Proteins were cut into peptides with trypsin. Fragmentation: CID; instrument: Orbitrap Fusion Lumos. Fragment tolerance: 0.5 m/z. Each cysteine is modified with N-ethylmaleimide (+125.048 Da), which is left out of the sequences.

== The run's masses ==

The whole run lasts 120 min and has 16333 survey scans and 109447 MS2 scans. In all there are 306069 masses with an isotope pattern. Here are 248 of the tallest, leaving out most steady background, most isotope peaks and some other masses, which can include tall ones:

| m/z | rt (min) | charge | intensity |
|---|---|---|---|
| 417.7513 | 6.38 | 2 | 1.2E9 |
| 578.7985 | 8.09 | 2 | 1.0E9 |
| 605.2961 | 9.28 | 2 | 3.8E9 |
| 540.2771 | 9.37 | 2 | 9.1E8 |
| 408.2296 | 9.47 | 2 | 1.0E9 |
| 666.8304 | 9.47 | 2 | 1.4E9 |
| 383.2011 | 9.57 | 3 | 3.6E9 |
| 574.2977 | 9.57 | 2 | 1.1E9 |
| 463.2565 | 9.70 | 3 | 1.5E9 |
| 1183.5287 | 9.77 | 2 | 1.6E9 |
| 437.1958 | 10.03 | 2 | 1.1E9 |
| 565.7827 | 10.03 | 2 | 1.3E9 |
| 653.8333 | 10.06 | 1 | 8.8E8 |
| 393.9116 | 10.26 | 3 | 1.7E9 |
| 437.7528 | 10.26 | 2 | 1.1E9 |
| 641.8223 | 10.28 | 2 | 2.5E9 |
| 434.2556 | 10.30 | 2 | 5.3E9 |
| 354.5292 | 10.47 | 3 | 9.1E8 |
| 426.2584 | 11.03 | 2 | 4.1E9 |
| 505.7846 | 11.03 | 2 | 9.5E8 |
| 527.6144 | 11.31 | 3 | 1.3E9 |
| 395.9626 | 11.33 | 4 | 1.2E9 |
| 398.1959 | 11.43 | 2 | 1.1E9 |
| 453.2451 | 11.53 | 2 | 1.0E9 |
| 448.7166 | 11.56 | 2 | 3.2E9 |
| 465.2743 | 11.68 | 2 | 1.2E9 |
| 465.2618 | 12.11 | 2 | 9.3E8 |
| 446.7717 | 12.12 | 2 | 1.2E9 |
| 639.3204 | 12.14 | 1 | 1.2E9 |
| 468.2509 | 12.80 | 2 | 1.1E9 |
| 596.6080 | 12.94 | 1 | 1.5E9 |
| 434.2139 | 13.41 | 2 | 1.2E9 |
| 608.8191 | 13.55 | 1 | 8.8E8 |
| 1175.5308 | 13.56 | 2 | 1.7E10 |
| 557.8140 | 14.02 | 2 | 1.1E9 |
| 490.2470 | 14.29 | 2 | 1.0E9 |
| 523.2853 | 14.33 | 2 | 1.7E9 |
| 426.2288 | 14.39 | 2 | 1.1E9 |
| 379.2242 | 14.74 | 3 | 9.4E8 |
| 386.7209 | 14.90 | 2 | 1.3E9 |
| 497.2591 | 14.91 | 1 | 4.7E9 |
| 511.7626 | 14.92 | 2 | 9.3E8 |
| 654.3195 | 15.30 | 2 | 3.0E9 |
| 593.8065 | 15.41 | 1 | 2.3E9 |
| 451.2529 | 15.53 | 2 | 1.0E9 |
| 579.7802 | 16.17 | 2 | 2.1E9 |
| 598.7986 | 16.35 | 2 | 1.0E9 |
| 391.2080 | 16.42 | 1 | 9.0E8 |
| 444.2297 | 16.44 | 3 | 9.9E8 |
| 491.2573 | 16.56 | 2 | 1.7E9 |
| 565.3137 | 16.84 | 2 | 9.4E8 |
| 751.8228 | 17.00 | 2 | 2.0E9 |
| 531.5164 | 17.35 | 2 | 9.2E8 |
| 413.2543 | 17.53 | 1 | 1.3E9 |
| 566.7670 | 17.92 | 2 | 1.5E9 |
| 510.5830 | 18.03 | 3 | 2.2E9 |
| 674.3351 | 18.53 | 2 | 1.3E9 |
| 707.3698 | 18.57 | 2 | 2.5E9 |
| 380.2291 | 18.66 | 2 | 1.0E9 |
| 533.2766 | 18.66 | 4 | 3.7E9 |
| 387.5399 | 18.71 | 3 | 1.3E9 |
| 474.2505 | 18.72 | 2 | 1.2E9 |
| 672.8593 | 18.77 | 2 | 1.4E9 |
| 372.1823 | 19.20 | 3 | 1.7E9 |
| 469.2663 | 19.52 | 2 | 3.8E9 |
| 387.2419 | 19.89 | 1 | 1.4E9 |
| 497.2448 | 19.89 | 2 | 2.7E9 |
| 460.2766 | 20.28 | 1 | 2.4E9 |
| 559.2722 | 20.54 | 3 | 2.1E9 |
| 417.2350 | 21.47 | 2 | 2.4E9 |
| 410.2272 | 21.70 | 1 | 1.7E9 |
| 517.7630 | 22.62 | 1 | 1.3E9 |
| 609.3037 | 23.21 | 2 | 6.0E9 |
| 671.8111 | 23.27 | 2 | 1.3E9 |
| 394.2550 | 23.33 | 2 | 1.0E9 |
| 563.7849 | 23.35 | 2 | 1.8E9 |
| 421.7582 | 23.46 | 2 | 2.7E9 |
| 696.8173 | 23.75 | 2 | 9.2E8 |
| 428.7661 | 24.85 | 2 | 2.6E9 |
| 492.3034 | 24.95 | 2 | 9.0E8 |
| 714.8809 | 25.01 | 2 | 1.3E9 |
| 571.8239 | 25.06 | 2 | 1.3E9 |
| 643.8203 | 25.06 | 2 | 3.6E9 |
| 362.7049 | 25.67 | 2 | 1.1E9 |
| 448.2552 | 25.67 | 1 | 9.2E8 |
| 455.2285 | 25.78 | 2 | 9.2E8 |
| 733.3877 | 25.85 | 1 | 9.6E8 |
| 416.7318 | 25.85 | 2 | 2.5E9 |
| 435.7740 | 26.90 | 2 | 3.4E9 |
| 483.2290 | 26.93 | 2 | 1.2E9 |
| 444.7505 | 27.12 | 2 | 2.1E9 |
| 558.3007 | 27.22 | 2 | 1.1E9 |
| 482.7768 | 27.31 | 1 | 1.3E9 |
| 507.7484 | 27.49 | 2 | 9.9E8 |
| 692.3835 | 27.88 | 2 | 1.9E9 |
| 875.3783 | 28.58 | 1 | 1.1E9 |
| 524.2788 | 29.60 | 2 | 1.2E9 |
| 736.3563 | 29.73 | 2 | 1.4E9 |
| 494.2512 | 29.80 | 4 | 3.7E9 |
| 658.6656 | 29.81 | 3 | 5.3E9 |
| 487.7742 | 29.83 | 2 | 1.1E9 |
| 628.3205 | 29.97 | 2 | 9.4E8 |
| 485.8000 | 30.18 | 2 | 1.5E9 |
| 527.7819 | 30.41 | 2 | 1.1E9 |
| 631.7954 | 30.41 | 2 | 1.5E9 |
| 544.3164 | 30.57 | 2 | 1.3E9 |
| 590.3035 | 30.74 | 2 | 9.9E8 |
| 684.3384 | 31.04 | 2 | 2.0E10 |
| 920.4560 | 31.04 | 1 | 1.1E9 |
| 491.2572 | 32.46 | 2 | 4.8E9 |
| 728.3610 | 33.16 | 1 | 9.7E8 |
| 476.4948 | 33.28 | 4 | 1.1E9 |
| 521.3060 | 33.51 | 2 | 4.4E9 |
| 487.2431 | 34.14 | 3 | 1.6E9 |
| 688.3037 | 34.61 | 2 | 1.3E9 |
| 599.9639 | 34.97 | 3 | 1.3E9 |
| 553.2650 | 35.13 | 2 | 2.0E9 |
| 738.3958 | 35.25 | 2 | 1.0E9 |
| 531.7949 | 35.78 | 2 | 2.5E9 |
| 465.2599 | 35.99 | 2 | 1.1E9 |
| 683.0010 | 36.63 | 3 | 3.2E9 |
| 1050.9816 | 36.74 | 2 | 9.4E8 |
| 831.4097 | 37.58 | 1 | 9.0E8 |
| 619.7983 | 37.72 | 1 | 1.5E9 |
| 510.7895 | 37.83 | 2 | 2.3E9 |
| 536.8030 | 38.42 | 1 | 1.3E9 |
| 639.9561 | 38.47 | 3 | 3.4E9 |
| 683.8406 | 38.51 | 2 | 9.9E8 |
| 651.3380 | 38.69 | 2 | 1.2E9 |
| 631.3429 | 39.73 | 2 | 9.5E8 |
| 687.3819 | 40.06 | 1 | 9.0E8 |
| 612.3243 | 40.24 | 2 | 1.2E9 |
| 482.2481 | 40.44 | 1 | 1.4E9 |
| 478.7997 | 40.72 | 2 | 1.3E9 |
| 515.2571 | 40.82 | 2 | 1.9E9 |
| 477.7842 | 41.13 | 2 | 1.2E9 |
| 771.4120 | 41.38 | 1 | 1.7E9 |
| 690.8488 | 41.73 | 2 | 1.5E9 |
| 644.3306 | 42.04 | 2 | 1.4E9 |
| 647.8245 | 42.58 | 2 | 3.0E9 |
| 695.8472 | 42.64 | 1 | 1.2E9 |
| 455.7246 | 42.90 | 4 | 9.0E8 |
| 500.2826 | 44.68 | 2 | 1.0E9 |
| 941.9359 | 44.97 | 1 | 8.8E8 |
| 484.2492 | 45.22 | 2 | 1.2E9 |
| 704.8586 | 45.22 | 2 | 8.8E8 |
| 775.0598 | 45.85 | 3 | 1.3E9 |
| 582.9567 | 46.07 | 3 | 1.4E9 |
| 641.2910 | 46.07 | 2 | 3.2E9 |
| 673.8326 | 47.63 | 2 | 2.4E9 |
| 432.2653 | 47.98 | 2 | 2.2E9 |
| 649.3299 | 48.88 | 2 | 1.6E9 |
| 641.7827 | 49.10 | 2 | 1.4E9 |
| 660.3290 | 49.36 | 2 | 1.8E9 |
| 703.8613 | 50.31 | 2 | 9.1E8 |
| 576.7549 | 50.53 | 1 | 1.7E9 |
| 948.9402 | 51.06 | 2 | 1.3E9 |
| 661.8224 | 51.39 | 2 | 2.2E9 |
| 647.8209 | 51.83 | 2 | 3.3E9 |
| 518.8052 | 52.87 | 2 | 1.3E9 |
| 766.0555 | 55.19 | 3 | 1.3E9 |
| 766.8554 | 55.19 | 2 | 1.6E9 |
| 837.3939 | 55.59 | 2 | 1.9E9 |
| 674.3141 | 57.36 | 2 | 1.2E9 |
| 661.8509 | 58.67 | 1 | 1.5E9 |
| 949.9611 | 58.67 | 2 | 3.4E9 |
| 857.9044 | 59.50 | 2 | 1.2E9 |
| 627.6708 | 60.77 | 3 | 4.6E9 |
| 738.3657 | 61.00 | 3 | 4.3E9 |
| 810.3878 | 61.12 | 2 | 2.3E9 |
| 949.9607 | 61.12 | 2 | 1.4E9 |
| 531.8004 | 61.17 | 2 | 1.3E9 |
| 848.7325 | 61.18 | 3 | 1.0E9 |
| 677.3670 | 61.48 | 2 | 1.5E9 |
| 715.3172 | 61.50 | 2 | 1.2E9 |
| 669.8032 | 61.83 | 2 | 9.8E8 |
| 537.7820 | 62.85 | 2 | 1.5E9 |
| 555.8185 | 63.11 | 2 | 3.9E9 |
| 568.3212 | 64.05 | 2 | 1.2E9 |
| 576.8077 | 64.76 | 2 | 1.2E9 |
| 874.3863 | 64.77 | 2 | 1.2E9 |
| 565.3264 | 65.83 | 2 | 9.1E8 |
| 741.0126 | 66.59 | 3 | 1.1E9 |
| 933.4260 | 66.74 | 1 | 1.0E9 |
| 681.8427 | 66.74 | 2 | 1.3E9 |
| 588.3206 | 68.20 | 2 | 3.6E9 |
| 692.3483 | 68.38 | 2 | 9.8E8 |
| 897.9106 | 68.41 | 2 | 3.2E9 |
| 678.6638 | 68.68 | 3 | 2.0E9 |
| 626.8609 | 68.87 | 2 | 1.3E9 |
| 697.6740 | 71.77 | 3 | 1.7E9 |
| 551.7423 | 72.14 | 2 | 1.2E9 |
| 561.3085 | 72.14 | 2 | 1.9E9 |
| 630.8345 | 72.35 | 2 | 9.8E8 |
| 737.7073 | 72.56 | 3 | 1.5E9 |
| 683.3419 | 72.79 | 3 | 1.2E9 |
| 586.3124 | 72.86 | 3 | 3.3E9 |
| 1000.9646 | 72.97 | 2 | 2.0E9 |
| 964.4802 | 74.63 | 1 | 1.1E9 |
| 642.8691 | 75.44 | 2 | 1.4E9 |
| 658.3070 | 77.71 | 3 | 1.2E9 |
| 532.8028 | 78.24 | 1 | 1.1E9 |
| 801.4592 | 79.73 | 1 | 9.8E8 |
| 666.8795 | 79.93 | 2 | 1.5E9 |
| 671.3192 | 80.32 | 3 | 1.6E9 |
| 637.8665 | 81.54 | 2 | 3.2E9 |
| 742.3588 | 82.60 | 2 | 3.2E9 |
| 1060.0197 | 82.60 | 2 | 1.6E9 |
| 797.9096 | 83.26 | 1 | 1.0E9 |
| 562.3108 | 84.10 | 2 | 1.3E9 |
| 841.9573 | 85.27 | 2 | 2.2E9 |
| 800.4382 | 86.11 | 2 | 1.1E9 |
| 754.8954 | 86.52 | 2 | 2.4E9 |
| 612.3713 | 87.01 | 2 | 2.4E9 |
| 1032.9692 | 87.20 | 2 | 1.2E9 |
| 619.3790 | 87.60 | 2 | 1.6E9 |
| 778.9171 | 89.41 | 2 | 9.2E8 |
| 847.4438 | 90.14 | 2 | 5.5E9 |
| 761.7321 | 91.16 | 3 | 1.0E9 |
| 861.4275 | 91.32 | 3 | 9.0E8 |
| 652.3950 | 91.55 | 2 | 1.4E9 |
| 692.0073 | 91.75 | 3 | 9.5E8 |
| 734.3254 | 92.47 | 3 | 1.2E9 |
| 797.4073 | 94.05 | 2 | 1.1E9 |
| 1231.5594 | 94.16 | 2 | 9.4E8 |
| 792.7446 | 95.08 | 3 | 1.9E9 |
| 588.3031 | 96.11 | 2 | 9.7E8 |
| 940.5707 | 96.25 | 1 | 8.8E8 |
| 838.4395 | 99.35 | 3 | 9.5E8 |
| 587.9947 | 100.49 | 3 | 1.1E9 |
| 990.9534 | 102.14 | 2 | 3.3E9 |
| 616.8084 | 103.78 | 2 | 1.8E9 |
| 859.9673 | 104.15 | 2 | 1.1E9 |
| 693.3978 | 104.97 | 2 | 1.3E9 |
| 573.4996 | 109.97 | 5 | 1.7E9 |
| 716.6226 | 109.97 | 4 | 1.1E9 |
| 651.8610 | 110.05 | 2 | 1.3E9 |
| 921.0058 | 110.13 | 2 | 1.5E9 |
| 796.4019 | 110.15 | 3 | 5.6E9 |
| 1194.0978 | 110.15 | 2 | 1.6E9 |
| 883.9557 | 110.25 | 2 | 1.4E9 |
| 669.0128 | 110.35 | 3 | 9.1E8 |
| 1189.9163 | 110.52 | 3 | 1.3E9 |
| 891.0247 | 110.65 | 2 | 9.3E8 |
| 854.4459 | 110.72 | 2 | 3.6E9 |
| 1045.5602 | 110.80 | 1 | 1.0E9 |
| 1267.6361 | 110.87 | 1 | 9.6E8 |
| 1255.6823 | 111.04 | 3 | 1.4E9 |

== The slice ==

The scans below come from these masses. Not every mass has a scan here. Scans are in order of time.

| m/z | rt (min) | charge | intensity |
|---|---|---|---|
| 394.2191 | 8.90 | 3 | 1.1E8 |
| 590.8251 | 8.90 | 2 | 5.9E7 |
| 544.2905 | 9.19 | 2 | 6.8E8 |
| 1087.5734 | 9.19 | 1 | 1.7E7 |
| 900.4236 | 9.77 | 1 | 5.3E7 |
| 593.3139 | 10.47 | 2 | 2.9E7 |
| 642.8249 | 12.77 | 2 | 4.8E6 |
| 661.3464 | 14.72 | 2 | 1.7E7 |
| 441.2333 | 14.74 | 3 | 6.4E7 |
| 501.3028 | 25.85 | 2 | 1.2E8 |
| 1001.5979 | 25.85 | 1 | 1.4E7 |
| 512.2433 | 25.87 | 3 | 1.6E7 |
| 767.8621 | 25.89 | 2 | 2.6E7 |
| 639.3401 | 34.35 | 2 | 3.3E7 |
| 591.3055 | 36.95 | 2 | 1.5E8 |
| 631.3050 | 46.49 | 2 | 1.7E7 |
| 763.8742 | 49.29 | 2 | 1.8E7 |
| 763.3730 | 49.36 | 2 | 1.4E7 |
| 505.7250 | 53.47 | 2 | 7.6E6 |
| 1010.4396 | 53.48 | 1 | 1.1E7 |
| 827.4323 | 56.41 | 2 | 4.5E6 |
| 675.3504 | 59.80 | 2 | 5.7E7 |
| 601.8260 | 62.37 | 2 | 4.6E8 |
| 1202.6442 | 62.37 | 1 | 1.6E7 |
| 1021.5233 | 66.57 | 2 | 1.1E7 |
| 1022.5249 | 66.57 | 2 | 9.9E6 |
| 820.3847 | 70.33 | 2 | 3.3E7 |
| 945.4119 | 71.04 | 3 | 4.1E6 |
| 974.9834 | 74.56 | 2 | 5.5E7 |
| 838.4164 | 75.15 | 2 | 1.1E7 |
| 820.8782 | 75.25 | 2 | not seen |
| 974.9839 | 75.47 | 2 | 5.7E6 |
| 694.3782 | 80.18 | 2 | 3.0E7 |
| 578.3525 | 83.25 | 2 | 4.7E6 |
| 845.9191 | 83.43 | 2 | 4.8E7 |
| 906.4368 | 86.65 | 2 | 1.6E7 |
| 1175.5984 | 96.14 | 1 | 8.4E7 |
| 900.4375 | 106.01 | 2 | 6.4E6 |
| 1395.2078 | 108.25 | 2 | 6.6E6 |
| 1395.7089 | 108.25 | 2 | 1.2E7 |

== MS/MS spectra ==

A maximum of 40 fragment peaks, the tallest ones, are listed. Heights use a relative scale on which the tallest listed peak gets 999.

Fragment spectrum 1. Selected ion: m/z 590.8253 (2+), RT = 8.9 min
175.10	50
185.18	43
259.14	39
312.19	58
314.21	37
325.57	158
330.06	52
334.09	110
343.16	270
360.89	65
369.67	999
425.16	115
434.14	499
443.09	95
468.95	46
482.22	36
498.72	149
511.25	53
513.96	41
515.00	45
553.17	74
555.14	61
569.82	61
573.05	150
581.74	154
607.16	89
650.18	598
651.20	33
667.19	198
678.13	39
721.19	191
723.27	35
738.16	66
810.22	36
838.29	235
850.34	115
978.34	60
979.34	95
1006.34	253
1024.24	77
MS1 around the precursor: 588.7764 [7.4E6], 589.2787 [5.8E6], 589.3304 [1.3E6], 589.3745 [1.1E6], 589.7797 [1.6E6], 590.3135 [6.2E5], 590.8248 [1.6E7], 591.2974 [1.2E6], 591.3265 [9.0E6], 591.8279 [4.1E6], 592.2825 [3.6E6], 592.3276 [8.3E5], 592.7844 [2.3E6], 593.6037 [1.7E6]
Assignment: ALEEAPARPAR [99%]
Explained peaks: 369.67 y7^2; 650.18 y6-17; 434.14 y8^2; 343.16 y3; 1006.34 b10; 838.29 b8; 667.19 y6; 721.19 y7-17; 581.74 prec-18^2; 498.72 y9^2; 850.34 y8-17; 425.16 b4-18 or y8-18^2; 334.09 y6^2; 979.34 y9-17; 443.09 b4; 553.17 y5-17; 738.16 y7; 555.14 y10^2; 175.10 y1; 185.18 b2; 513.96 b5; 314.21 b3; 810.22 a8; 482.22 y4-17; 651.20 y6-17+i

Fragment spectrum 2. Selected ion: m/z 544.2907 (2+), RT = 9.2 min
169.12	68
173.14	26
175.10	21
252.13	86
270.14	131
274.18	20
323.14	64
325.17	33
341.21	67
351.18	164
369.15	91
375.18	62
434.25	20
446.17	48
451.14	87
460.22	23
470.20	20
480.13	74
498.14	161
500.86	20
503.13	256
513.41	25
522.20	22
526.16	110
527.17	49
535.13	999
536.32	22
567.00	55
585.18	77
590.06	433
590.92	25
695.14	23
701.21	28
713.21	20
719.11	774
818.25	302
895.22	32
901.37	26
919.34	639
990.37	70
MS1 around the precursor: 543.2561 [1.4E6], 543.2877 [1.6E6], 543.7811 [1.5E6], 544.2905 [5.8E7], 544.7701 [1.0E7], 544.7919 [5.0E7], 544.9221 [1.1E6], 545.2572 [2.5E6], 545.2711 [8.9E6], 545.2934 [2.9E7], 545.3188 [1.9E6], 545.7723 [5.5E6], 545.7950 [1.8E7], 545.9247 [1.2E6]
Assignment: PATVESGATVR [99%]
Explained peaks: 535.13 prec-18^2; 719.11 y7; 919.34 y9; 590.06 y6; 818.25 y8; 503.13 y5; 351.18 b4-18 or y7-18^2; 498.14 b5; 270.14 b3; 369.15 b4; 451.14 y9-18^2; 252.13 y5^2 or b3-18; 585.18 b6; 480.13 b5-18; 990.37 y10; 169.12 b2; 341.21 a4; 375.18 y3; 446.17 y4; 701.21 y7-18; 901.37 y9-18; 590.92 y6+i; 695.14 b8-18; 460.22 y9^2; 175.10 y1; 470.20 a5; 713.21 b8; 274.18 y2

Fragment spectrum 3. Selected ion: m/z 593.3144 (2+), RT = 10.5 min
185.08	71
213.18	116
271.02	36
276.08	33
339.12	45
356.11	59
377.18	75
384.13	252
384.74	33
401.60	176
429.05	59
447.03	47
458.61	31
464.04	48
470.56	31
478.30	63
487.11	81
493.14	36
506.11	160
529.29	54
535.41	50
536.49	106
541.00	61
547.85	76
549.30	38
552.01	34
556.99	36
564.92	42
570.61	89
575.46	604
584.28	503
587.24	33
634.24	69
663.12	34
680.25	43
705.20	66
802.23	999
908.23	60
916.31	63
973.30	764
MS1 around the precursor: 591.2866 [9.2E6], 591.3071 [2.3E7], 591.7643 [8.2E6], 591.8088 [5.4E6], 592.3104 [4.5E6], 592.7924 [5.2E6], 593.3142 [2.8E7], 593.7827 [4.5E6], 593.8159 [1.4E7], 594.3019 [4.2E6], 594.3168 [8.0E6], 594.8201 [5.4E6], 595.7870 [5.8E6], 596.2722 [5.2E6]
Assignment: IVGNPAQETTR [99%]
Explained peaks: 802.23 y7; 973.30 y9; 584.28 prec-18^2; 384.13 b4; 401.60 y7^2; 506.11 y4; 213.18 b2; 536.49 y10^2; 487.11 y9^2; 377.18 y3; 185.08 a2; 634.24 y5; 705.20 y6; 916.31 y8; 356.11 a4; 464.04 b5-17; 680.25 b7; 663.12 b7-17; 276.08 y2; 458.61 y8^2

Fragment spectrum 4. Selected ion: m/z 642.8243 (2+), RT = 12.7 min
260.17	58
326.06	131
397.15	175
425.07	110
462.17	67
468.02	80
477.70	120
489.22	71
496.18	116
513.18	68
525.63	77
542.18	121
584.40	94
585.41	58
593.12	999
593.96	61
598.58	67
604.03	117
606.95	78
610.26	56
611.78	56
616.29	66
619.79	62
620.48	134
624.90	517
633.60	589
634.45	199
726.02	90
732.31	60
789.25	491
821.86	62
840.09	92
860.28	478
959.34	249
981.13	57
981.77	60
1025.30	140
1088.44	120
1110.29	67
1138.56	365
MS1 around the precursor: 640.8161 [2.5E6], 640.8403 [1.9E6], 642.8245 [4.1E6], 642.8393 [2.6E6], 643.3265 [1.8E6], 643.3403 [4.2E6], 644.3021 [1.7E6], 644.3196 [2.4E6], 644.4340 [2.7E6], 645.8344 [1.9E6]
Assignment: VPEVAGQDEAAAK [99%]
Explained peaks: 593.12 y12^2; 633.60 prec-18^2; 789.25 y8; 860.28 y9; 1138.56 b12; 959.34 y10; 397.15 a4; 326.06 b3; 1088.44 y11; 604.03 y6; 496.18 b5; 425.07 b4; 584.40 y12-18^2; 489.22 y5; 732.31 y7

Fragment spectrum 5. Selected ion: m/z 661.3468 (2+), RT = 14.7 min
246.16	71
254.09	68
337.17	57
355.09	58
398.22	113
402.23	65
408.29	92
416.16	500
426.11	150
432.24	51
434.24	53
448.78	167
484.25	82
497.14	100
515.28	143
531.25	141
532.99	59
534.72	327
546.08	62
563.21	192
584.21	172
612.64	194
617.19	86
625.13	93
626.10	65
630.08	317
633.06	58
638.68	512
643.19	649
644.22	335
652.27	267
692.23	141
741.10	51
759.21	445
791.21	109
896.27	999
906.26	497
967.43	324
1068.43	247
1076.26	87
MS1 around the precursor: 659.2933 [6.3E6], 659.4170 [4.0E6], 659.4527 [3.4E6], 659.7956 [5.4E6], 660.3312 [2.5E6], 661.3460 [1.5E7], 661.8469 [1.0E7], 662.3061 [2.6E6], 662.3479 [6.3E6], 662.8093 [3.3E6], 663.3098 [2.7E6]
Assignment: PGVTAHEVDAVAR [99%]
Explained peaks: 896.27 y8; 416.16 y4; 906.26 b9; 759.21 y7; 534.72 y10^2; 967.43 y9; 630.08 y6; 652.27 prec-18^2; 1068.43 y10; 612.64 y12^2; 563.21 b6; 584.21 y11^2; 448.78 y8^2; 426.11 b5; 692.23 b7; 531.25 y5; 398.22 a5 or y4-18; 791.21 b8; 484.25 y9^2; 246.16 y2; 254.09 b3; 355.09 b4; 337.17 b4-18

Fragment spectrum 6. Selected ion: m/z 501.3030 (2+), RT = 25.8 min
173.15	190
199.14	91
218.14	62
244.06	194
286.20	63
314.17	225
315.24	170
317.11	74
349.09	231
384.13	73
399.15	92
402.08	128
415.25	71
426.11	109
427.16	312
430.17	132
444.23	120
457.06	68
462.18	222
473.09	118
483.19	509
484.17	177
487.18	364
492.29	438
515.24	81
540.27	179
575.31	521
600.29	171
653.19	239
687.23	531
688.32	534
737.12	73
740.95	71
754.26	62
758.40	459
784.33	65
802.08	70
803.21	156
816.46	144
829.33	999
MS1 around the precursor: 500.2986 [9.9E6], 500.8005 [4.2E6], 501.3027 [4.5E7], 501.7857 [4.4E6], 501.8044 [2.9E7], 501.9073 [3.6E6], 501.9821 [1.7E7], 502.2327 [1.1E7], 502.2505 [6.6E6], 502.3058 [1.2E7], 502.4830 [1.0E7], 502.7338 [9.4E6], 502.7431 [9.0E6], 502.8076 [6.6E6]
Assignment: TAAASIGIVAK [99%]
Explained peaks: 829.33 y9; 687.23 y7; 758.40 y8; 492.29 prec-18^2; 487.18 y5; 244.06 b3; 600.29 y6; 430.17 y4; 402.08 b5; 515.24 b6; 317.11 y3; 384.13 b5-18; 415.25 y9^2; 784.33 b9; 218.14 y2

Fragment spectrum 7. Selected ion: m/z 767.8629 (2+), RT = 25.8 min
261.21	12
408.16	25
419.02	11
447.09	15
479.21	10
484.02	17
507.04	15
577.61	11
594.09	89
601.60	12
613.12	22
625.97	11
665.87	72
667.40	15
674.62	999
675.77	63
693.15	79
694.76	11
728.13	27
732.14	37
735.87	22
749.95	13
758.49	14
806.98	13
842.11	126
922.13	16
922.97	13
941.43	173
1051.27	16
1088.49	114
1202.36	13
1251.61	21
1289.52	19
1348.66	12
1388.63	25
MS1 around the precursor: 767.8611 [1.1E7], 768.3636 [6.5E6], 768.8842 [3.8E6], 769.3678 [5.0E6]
Assignment: ADPYFVNDETHVK [99%]
Explained peaks: 674.62 y11^2; 941.43 y8; 842.11 y7; 1088.49 y9; 594.09 b5; 693.15 b6; 665.87 y11-18^2; 732.14 y12^2; 728.13 y6; 1388.63 b12; 613.12 y5; 1251.61 y10; 1051.27 b9

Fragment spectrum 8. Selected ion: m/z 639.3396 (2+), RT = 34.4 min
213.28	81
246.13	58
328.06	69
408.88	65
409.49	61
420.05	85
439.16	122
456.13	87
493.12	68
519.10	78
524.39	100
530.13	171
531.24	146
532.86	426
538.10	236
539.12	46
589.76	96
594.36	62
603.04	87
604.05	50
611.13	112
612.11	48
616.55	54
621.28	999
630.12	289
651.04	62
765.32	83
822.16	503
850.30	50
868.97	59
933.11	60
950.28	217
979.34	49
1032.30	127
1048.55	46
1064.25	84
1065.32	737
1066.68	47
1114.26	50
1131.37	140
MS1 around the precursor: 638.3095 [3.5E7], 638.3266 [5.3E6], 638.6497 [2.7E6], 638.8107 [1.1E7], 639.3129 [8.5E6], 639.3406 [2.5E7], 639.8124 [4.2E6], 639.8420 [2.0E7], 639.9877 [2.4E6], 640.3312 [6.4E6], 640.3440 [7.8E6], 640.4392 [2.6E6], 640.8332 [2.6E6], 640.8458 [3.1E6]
Assignment: VLDQGNIEYVK [99%]
Explained peaks: 1065.32 y9; 822.16 y7; 532.86 y9^2; 630.12 prec-18^2; 538.10 y4; 950.28 y8; 1131.37 b10; 1032.30 b9; 439.16 b4-17; 589.76 y10^2; 456.13 b4; 765.32 y6; 328.06 b3; 408.88 y3; 651.04 y5; 246.13 y2; 1114.26 b10-17; 539.12 y4+i

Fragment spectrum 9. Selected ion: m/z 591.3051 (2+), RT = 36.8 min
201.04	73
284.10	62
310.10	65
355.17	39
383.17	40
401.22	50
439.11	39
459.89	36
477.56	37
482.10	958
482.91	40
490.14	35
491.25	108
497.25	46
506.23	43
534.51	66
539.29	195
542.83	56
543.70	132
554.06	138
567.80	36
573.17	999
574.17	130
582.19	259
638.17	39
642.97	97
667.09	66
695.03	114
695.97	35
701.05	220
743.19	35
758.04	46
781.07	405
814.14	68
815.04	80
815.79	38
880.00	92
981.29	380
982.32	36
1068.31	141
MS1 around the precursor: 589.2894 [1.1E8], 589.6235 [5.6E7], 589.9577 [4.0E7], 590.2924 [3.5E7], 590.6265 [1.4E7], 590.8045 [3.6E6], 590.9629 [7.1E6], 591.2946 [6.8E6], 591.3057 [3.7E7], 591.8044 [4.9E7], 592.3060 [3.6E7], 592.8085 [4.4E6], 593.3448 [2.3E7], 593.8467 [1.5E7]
Assignment: ISTVNLDEYK [99%]
Explained peaks: 482.10 y8-18^2; 781.07 y6; 981.29 y8; 582.19 prec-18^2; 1068.31 y9; 554.06 y4; 491.25 y8^2; 880.00 y7; 201.04 b2; 667.09 y5; 534.51 y9^2; 310.10 y2; 284.10 b3-18; 401.22 b4; 497.25 b5-18; 383.17 b4-18; 439.11 y3; 982.32 y8+i; 743.19 b7

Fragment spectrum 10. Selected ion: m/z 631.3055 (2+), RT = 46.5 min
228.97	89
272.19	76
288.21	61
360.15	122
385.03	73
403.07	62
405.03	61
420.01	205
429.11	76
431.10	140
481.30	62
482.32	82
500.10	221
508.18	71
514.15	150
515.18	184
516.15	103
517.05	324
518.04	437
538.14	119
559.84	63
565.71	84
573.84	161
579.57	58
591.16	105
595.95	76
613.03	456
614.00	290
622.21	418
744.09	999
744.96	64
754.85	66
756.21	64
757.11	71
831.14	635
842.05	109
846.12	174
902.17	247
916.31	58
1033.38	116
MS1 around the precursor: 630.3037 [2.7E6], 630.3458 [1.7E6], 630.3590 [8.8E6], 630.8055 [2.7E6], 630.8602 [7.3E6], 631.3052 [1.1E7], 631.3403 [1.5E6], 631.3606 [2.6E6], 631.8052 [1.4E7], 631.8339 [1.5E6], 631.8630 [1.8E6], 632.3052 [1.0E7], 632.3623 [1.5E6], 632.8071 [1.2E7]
Assignment: IDMASPNINMR [99%]
Explained peaks: 744.09 y6; 831.14 y7; 518.04 b5; 622.21 prec-18^2; 517.05 y9^2; 902.17 y8; 500.10 b5-18; 420.01 y3; 515.18 y4-18; 431.10 b4; 360.15 b3; 1033.38 y9; 842.05 b8; 228.97 b2; 565.71 y10-18^2; 508.18 y9-18^2; 744.96 y6+i

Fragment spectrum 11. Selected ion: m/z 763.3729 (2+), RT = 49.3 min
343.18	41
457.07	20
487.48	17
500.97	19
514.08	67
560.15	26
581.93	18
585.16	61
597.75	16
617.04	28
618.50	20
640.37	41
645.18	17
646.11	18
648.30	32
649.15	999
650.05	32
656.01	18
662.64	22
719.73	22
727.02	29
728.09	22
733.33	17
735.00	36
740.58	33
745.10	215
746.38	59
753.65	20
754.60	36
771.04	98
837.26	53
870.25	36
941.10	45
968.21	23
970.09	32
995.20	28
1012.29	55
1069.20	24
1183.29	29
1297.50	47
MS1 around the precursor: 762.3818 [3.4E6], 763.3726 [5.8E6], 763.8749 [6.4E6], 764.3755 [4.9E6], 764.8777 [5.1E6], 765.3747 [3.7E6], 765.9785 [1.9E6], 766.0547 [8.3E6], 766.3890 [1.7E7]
Assignment: DIPSNEVWAGNPAR [99%]
Explained peaks: 649.15 y12^2; 771.04 y7; 514.08 y5; 585.16 y6; 1012.29 b9; 1297.50 y12; 941.10 b8; 343.18 y3; 870.25 y8; 995.20 b9-17; 1069.20 b10; 457.07 y4; 656.01 b6

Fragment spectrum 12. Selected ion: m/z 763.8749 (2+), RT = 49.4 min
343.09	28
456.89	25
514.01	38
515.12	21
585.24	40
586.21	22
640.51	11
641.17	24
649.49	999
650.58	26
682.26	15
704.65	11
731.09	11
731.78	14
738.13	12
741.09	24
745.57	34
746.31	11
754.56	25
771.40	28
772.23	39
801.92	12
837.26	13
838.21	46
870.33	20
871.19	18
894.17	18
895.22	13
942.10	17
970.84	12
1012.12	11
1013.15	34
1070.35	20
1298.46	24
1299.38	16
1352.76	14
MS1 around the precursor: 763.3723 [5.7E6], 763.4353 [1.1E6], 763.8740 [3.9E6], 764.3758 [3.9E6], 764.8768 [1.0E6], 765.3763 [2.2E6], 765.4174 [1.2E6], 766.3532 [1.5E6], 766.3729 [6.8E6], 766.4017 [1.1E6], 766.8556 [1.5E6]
Assignment: DIPSNEVWAGNPAR with an M+1 precursor [95%]
Explained peaks: 649.49 y12^2; 585.24 y6; 514.01 y5; 343.09 y3; 771.40 y7; 870.33 y8

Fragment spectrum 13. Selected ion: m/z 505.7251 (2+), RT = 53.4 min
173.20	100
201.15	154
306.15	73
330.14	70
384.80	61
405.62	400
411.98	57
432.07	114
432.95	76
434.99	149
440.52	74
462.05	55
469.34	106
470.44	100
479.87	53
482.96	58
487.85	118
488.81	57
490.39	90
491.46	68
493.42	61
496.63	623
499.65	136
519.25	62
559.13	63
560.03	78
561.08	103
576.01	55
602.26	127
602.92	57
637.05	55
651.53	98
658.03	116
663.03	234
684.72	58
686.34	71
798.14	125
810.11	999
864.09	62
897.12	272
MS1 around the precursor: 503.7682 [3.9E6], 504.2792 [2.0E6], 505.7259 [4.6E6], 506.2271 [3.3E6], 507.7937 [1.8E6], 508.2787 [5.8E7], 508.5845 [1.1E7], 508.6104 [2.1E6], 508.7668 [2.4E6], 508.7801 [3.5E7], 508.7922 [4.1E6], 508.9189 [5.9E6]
Assignment: LSFCEMR [99%]
Explained peaks: 810.11 y5; 496.63 prec-18^2; 405.62 y5^2; 897.12 y6; 663.03 y4; 201.15 b2; 434.99 y3; 306.15 y2; 330.14 b3-18; 576.01 b4

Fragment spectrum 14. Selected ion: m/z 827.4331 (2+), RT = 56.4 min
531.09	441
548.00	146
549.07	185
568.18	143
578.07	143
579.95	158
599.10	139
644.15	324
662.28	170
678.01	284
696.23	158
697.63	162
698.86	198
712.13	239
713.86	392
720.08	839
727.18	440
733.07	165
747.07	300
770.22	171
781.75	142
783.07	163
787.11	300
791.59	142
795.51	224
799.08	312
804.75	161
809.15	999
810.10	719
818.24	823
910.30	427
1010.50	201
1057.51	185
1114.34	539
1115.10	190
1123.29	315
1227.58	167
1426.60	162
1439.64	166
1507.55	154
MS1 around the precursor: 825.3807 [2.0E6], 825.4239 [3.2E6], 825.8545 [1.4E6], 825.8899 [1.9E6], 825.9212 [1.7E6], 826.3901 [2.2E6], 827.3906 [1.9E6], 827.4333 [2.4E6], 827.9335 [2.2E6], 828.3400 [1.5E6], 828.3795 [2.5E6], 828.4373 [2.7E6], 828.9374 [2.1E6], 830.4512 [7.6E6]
Assignment: QVAQLGFYSNSVVNK [99%]
Explained peaks: 818.24 prec-18^2; 1114.34 y10; 910.30 y8; 713.86 y13^2; 747.07 y7; 1057.51 y9; 1227.58 y11; 1426.60 y13; 1507.55 b14

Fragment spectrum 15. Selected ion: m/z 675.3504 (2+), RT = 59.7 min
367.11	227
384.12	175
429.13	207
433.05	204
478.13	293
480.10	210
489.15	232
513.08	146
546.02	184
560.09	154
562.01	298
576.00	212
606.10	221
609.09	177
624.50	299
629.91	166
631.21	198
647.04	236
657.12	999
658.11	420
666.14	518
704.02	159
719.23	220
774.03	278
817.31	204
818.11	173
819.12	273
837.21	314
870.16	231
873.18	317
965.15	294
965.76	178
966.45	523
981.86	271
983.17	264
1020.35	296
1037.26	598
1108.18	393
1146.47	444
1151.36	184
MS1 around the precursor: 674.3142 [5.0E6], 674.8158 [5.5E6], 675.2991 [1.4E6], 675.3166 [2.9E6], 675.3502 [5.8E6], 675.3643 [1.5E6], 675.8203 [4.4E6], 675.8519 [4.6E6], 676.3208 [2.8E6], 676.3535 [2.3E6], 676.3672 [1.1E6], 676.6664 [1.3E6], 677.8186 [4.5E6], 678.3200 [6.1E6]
Assignment: AGIAAEDLELYGK [99%]
Explained peaks: 1037.26 y9; 966.45 y8; 666.14 prec-18^2; 1146.47 b11; 1108.18 y10; 837.21 y7; 1020.35 y9-17; 965.15 b10-18; 819.12 y7-18; 983.17 b10; 870.16 b9; 367.11 y3; 480.10 y4; 609.09 y5; 384.12 b5; 513.08 b6

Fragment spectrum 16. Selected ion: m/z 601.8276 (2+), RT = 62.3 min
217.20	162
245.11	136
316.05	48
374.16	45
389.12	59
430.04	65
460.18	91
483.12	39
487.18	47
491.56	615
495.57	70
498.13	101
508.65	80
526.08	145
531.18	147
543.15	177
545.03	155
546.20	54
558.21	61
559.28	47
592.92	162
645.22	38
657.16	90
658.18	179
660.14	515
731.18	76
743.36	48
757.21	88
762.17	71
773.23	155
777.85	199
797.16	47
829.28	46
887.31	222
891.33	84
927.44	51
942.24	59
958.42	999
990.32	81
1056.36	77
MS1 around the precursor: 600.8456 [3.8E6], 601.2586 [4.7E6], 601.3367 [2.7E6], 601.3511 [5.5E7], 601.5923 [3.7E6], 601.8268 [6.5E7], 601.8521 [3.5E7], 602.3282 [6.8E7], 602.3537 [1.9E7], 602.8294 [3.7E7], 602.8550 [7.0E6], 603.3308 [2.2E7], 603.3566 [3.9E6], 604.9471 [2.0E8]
Assignment: LMANIEAALEK [99%]
Explained peaks: 958.42 y9; 660.14 y6; 887.31 y8; 543.15 b5; 592.92 prec-18^2; 545.03 y10^2; 773.23 y7; 531.18 y5; 526.08 b5-17; 245.11 b2; 460.18 y4; 1056.36 b10; 430.04 b4; 389.12 y3; 927.44 b9; 743.36 b7; 316.05 b3; 797.16 b8-17

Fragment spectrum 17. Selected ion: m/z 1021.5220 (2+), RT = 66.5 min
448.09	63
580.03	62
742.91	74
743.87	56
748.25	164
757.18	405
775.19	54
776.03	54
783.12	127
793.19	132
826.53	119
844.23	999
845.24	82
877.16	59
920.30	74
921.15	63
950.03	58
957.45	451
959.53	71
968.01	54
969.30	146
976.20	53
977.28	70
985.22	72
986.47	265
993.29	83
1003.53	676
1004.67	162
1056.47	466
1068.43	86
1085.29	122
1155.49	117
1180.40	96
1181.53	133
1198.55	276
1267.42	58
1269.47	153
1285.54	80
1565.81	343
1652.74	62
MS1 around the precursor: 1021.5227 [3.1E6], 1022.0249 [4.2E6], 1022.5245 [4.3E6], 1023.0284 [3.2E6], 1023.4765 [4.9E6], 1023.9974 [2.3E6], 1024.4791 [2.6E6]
Assignment: NSSTSPAQNVVISPVIDDAK [99%]
Explained peaks: 844.23 y8; 1056.47 y10; 957.45 y9; 757.18 y7; 1565.81 y15; 1198.55 b12; 986.47 b10; 1269.47 y12; 969.30 b10-17; 1181.53 b12-17; 783.12 y15^2; 1085.29 b11; 1155.49 y11; 1180.40 b12-18; 1068.43 b11-17; 845.24 y8+i; 1285.54 b13; 448.09 y4; 1652.74 y16; 1267.42 b13-18

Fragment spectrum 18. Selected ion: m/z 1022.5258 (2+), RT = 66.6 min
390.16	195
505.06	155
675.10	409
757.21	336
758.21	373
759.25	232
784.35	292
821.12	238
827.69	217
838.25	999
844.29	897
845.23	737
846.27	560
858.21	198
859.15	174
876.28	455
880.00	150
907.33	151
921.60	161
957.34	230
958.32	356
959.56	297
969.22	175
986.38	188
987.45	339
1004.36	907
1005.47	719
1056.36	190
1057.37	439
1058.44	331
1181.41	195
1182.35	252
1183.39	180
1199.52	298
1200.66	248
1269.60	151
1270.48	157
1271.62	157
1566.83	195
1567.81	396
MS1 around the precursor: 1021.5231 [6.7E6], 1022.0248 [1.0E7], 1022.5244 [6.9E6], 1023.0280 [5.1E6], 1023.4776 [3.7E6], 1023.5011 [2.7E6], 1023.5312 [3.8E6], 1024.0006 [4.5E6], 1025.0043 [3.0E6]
Assignment: NSSTSPAQN(deam)VVISPVIDDAK with an M+1 precursor [80%]; other [20%]
Explained peaks: 844.29 y8; 987.45 b10; 757.21 y7; 1199.52 b12; 1182.35 b12-17; 1200.66 b12+i; 957.34 y9; 827.69 y16^2; 390.16 b4; 1566.83 y15; 1181.41 b12-18; 1056.36 y10; 1183.39 b12-17+i; 969.22 b10-18; 921.60 y18^2; 1270.48 y12; 1271.62 y12+i; 1269.60 b13-17

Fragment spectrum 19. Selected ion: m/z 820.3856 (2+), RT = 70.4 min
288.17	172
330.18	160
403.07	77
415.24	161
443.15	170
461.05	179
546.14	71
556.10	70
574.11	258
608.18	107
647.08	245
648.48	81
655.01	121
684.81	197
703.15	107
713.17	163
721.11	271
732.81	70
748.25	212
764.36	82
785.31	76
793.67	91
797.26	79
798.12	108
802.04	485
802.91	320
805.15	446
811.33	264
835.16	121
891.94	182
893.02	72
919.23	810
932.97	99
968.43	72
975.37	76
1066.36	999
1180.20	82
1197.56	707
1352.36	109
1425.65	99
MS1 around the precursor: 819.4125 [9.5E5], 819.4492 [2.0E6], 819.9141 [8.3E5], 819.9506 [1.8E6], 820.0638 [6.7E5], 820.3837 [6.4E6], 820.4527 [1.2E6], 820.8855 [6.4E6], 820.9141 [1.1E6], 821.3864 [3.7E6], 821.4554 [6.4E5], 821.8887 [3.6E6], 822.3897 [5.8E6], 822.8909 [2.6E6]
Assignment: ITDIMFNGTDEDLR [99%]
Explained peaks: 1066.36 y9; 919.23 y8; 1197.56 y10; 805.15 y7; 721.11 b6; 811.33 prec-18^2; 574.11 b5; 647.08 y5; 748.25 y6; 288.17 y2; 443.15 b4; 713.17 y12^2; 415.24 a4; 330.18 b3; 835.16 b7; 1352.36 b12; 703.15 b6-18; 1425.65 y12; 1180.20 y10-17; 403.07 y3; 975.37 b9-18; 546.14 a5; 556.10 b5-18

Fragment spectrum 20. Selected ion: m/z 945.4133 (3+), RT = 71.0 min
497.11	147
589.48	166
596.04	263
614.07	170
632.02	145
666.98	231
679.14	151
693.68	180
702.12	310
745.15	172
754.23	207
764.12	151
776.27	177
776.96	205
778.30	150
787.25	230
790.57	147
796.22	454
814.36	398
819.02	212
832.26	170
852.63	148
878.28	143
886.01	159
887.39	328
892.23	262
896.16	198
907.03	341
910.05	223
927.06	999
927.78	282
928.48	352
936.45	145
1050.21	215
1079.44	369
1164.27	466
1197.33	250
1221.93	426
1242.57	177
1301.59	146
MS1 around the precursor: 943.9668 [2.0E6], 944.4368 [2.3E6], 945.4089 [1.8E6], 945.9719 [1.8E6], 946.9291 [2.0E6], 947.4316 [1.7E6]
Assignment: DYLDGLHEVAEQHEFDTENTEEGR with an M+1 precursor [90%]
Explained peaks: 1164.27 y20^2; 796.22 y13^2; 1221.93 y21^2; 814.36 b7; 1079.44 y18^2; 907.03 y23^3; 887.39 b23^3 or y15-18^2; 892.23 b15^2; 1197.33 y10; 1050.21 y9; 819.02 b14^2; 754.23 b13^2; 896.16 y15^2; 1242.57 b11; 1301.59 b22^2

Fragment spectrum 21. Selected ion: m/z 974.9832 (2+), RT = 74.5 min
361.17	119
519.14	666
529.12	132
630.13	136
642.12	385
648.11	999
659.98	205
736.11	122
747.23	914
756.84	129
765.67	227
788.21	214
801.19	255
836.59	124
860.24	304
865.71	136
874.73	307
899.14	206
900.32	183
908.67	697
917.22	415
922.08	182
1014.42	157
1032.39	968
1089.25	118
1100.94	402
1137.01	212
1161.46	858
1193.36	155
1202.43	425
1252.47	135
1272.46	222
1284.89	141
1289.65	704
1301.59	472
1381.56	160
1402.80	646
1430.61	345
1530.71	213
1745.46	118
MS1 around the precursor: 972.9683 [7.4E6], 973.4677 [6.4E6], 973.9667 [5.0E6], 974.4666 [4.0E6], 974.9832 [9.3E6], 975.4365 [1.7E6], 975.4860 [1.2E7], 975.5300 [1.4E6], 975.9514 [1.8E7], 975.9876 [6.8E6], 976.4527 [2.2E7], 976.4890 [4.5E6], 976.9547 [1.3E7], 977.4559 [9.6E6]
Assignment: EAFAQLQEGDIVEGTVSR [99%]
Explained peaks: 648.11 y6; 1032.39 y10; 747.23 y7; 1161.46 y11; 1289.65 y12; 519.14 y5; 1402.80 y13; 1301.59 b12; 1202.43 b11; 917.22 b8; 642.12 b6-18; 1430.61 b13; 874.73 y16^2; 860.24 y8; 801.19 y15^2; 765.67 y14^2; 1272.46 y12-17; 788.21 b7; 1530.71 y14; 899.14 b8-18; 659.98 b6; 1014.42 y10-18; 865.71 y16-18^2; 630.13 y6-18; 529.12 b5-18; 756.84 y14-18^2; 361.17 y3; 1089.25 b10

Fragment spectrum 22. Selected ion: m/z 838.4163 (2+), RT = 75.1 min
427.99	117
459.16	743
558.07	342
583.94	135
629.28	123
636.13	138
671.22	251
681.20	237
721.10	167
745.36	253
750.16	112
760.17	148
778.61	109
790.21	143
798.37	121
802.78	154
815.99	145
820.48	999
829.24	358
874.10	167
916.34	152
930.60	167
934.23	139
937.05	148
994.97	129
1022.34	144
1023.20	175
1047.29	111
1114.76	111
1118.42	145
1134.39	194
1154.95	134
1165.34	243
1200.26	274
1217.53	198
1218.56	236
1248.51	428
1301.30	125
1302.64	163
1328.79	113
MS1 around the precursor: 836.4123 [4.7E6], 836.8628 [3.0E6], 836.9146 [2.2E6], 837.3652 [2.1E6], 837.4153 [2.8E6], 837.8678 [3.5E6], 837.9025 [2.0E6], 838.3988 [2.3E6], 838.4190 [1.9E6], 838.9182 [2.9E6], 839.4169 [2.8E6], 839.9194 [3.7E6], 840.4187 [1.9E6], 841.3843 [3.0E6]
Assignment: AGEAVNSMNMLVGNIR [99%]
Explained peaks: 459.16 y4; 1248.51 y11; 829.24 prec-18^2; 558.07 y5; 1200.26 b12-17; 671.22 y6; 1217.53 b12; 1134.39 y10; 874.10 b9; 802.78 y15^2; 916.34 y8; 760.17 b8; 1118.42 b11; 629.28 b7; 427.99 b5; 1047.29 y9

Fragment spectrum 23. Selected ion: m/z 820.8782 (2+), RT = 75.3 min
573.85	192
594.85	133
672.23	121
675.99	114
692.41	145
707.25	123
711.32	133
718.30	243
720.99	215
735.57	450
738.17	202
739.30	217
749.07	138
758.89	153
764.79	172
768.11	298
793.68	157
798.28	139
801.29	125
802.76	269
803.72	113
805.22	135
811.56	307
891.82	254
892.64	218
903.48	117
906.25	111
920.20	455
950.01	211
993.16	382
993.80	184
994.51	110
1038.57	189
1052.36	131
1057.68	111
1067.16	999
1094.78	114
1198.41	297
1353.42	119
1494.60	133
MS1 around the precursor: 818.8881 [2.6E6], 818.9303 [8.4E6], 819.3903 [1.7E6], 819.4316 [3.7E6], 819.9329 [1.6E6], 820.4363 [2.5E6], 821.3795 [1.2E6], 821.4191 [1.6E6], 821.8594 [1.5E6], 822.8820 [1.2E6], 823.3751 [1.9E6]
Compared with scan 19, this peptide measures about 0.99 Da heavier. The peaks in common include that scan's b5, b6 and y7.
Assignment: ITDIMFN(deam)GTDEDLR [98%]
Explained peaks: 1067.16 y9; 920.20 y8; 811.56 prec-18^2; 1198.41 y10; 720.99 b6; 573.85 b5; 805.22 y7; 1353.42 b12

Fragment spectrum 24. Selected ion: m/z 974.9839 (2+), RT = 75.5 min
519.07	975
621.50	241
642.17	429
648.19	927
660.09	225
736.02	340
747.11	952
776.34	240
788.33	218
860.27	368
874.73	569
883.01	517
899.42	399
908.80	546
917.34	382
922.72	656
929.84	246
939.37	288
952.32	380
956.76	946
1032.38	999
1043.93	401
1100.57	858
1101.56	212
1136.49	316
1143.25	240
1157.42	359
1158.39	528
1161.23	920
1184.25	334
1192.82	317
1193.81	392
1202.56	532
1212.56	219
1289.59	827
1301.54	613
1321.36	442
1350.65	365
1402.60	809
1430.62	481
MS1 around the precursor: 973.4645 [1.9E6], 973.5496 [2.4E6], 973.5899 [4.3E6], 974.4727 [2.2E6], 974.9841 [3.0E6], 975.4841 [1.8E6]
Same precursor as scan 21. Shared peaks include that scan's y6, y7, y8, y10, y11, y12, y13 and y16^2.
Assignment: EAFAQLQEGDIVEGTVSR [99%]
Explained peaks: 1032.38 y10; 519.07 y5; 747.11 y7; 648.19 y6; 1161.23 y11; 1289.59 y12; 1402.60 y13; 1301.54 b12; 874.73 y16^2; 1202.56 b11; 1430.62 b13; 642.17 b6-18; 917.34 b8; 860.27 y8; 1143.25 y11-18; 660.09 b6; 788.33 b7

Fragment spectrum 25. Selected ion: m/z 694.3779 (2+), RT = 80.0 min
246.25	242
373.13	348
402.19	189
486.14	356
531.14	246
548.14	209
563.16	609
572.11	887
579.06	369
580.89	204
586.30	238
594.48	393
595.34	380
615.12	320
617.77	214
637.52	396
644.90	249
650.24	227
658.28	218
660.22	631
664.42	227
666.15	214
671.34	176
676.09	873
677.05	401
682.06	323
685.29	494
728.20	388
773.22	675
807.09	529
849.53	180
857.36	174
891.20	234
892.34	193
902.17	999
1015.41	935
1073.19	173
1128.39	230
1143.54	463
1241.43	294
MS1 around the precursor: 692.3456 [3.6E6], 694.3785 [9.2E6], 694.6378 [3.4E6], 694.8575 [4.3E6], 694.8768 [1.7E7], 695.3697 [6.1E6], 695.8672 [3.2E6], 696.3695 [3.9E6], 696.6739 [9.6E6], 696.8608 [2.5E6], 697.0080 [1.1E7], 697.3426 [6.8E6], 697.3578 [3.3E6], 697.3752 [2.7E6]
Assignment: LMQLEIEEAALK [99%]
Explained peaks: 902.17 y8; 1015.41 y9; 572.11 y10^2; 773.22 y7; 660.22 y6; 685.29 prec-18^2; 1143.54 y10; 728.20 b6; 486.14 b4; 373.13 b3; 615.12 b5; 1241.43 b11; 531.14 y5; 1128.39 b10; 402.19 y4; 857.36 b7

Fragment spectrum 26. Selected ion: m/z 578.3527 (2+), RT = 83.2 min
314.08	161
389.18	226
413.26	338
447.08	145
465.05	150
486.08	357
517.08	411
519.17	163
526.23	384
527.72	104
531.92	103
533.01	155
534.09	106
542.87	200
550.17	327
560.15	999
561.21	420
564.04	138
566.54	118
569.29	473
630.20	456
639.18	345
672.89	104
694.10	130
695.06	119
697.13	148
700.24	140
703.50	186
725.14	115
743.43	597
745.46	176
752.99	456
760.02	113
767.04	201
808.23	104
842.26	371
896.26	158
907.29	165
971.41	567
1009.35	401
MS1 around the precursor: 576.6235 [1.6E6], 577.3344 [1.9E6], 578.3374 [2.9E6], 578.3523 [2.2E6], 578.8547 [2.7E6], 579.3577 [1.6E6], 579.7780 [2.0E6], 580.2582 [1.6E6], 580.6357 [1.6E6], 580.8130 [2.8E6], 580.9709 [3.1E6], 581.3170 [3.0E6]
Assignment: AIEVILQELK [99%]
Explained peaks: 743.43 y6; 971.41 y8; 569.29 prec-18^2; 630.20 y5; 517.08 y4; 1009.35 b9; 526.23 b5; 842.26 y7; 486.08 y8^2; 639.18 b6; 413.26 b4; 389.18 y3; 542.87 y9^2; 314.08 b3; 896.26 b8

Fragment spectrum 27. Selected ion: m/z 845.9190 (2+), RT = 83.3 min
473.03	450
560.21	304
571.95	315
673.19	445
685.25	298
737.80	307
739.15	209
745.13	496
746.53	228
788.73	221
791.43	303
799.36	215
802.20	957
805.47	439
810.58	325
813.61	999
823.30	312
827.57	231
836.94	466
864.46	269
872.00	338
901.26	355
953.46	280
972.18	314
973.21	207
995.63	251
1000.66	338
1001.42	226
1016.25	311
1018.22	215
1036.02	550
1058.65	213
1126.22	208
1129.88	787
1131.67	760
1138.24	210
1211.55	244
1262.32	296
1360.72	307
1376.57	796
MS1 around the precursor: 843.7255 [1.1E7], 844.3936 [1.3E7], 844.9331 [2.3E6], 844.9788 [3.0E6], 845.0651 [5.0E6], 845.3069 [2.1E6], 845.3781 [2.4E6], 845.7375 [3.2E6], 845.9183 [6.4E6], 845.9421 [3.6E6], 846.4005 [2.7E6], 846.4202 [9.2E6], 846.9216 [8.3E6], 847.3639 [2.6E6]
Assignment: NSINMDDVESINVLK [99%]
Explained peaks: 802.20 y7; 1376.57 y12; 745.13 y13^2; 836.94 prec-18^2; 473.03 y4; 673.19 y6; 901.26 y8; 1016.25 y9; 560.21 b5; 1262.32 y11; 788.73 y14^2; 1018.22 b9

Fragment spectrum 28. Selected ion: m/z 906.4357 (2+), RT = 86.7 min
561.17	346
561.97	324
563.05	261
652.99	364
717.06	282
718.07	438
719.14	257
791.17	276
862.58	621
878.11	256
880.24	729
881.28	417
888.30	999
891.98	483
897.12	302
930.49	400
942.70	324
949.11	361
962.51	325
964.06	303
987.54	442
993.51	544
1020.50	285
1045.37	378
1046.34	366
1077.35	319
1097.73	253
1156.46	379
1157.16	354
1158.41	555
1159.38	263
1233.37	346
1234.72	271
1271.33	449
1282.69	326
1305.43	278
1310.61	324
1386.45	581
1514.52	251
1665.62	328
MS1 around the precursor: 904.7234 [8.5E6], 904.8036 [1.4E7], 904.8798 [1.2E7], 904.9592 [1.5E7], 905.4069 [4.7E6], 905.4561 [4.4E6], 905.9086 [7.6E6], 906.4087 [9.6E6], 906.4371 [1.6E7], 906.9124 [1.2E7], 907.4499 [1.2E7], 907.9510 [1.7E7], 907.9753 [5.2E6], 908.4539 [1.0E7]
Assignment: SPIQDDYIEQYLAEK [99%]
Explained peaks: 880.24 y7; 1386.45 y11; 993.51 y8; 1271.33 y10; 881.28 y7+i; 1156.46 y9; 1665.62 b14; 897.12 prec-18^2; 791.17 a7; 1514.52 y12

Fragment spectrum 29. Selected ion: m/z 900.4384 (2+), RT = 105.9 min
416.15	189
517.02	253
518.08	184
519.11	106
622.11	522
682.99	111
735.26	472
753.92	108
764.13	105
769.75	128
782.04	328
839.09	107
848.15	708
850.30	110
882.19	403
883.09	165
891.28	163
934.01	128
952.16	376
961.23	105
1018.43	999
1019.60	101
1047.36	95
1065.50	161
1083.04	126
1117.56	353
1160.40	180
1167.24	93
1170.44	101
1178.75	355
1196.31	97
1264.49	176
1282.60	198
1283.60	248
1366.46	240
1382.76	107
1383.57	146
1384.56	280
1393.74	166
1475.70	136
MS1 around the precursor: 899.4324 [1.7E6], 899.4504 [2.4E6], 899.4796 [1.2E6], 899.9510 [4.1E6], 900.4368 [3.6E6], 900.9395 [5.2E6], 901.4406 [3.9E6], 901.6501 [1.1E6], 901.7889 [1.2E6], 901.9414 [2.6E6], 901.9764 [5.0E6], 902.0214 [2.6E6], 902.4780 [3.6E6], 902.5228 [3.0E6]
Assignment: YGGEEFVGILLGDSSEK [99%]
Explained peaks: 1018.43 y10; 848.15 y8; 622.11 y6; 735.26 y7; 952.16 b9; 1178.75 b11; 1117.56 y11; 782.04 b7; 1160.40 b11-18; 1264.49 y12; 1393.74 y13; 891.28 prec-18^2; 1065.50 b10; 682.99 b6; 839.09 b8; 961.23 y9; 764.13 b7-18; 1019.60 y10+i; 1047.36 b10-18

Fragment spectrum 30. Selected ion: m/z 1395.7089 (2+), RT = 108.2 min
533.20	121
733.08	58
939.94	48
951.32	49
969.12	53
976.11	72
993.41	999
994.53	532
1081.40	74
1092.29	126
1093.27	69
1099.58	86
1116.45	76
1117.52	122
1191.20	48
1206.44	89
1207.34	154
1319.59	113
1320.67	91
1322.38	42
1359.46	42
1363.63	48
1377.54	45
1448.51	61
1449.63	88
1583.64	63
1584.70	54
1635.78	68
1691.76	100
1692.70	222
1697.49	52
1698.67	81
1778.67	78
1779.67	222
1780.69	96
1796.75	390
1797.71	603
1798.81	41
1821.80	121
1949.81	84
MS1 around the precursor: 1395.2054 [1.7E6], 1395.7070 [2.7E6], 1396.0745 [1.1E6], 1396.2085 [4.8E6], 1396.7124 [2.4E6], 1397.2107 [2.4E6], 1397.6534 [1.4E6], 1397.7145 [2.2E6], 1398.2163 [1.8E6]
Assignment: ILGTVDELQEGGEELN(deam)VPYTVGETVK [85%]; ILGTVDELQEGGEELNVPYTVGETVK with an M+1 precursor [5%]
A deamidated peptide is hard to tell from a heavier isotope of the unmodified one.
Explained peaks for the leading candidate: 993.41 y9; 1797.71 b17; 994.53 y9+i; 1692.70 y16; 1779.67 b17-18; 1207.34 y11; 1092.29 y10; 1821.80 y17; 533.20 y5; 1449.63 y13; 1949.81 y18; 1698.67 b16; 1081.40 b10-17; 1093.27 y10+i; 1635.78 y15; 1583.64 b15; 1584.70 b15+i; 951.32 b9-18; 1798.81 b17+i

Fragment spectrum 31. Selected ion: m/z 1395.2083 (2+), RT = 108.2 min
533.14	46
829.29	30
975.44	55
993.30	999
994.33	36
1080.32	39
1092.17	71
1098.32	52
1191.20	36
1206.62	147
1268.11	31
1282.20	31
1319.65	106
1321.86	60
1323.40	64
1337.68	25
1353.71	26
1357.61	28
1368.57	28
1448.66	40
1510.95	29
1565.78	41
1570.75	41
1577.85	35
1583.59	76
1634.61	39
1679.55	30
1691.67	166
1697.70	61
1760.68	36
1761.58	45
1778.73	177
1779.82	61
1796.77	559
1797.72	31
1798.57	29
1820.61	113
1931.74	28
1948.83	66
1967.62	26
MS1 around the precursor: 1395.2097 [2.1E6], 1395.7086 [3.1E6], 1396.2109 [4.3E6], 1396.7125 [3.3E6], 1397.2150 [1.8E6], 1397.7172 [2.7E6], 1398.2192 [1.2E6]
Relative to scan 30, this peptide measures about 1.00 Da lighter. Recurring here: scan 30's b15, y5 and y9.
Assignment: ILGTVDELQEGGEELNVPYTVGETVK [90%]
Explained peaks: 993.30 y9; 1796.77 b17; 1778.73 b17-18; 1691.67 y16; 1206.62 y11; 1820.61 y17; 1319.65 y12; 1583.59 b15; 1948.83 y18; 1323.40 b13-18; 1697.70 b16; 975.44 y9-18; 1098.32 b10; 533.14 y5; 1565.78 b15-18; 1448.66 y13; 1634.61 y15; 1080.32 b10-18; 994.33 y9+i; 1577.85 y14; 1282.20 y24^2; 1797.72 b17+i; 1679.55 b16-18; 1931.74 y18-17

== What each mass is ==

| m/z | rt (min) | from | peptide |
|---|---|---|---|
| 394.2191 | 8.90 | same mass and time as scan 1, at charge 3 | ALEEAPARPAR |
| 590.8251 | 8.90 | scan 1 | ALEEAPARPAR |
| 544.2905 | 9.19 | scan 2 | PATVESGATVR |
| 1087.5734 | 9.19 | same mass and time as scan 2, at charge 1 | PATVESGATVR |
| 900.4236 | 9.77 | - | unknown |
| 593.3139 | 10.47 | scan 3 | IVGNPAQETTR |
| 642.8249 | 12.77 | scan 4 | VPEVAGQDEAAAK |
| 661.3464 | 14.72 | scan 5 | PGVTAHEVDAVAR |
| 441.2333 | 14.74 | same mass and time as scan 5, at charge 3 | PGVTAHEVDAVAR |
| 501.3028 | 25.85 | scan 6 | TAAASIGIVAK |
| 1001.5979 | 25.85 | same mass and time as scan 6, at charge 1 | TAAASIGIVAK |
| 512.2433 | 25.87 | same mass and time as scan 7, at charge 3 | ADPYFVNDETHVK |
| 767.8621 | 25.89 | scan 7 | ADPYFVNDETHVK |
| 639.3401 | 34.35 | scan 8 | VLDQGNIEYVK |
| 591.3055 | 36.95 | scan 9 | ISTVNLDEYK |
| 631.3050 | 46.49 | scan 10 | IDMASPNINMR |
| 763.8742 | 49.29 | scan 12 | DIPSNEVWAGNPAR with an M+1 precursor |
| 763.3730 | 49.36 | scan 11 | DIPSNEVWAGNPAR |
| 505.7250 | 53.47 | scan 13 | LSFCEMR |
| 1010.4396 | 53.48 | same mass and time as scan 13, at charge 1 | LSFCEMR |
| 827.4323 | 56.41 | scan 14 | QVAQLGFYSNSVVNK |
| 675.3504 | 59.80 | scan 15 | AGIAAEDLELYGK |
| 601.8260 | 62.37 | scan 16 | LMANIEAALEK |
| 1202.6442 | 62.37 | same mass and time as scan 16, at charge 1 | LMANIEAALEK |
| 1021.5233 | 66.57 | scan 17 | NSSTSPAQNVVISPVIDDAK |
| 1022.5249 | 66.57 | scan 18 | NSSTSPAQN(deam)VVISPVIDDAK with an M+1 precursor (uncertain) |
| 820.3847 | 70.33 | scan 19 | ITDIMFNGTDEDLR |
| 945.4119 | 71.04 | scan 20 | DYLDGLHEVAEQHEFDTENTEEGR with an M+1 precursor |
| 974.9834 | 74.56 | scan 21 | EAFAQLQEGDIVEGTVSR |
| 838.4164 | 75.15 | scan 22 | AGEAVNSMNMLVGNIR |
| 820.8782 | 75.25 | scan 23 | ITDIMFN(deam)GTDEDLR |
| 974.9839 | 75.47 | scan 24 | EAFAQLQEGDIVEGTVSR |
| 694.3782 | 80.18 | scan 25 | LMQLEIEEAALK |
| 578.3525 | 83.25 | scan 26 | AIEVILQELK |
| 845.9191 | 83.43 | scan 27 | NSINMDDVESINVLK |
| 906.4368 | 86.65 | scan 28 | SPIQDDYIEQYLAEK |
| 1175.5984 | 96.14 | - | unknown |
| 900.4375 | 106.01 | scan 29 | YGGEEFVGILLGDSSEK |
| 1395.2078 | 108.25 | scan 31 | ILGTVDELQEGGEELNVPYTVGETVK |
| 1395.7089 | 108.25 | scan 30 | ILGTVDELQEGGEELN(deam)VPYTVGETVK |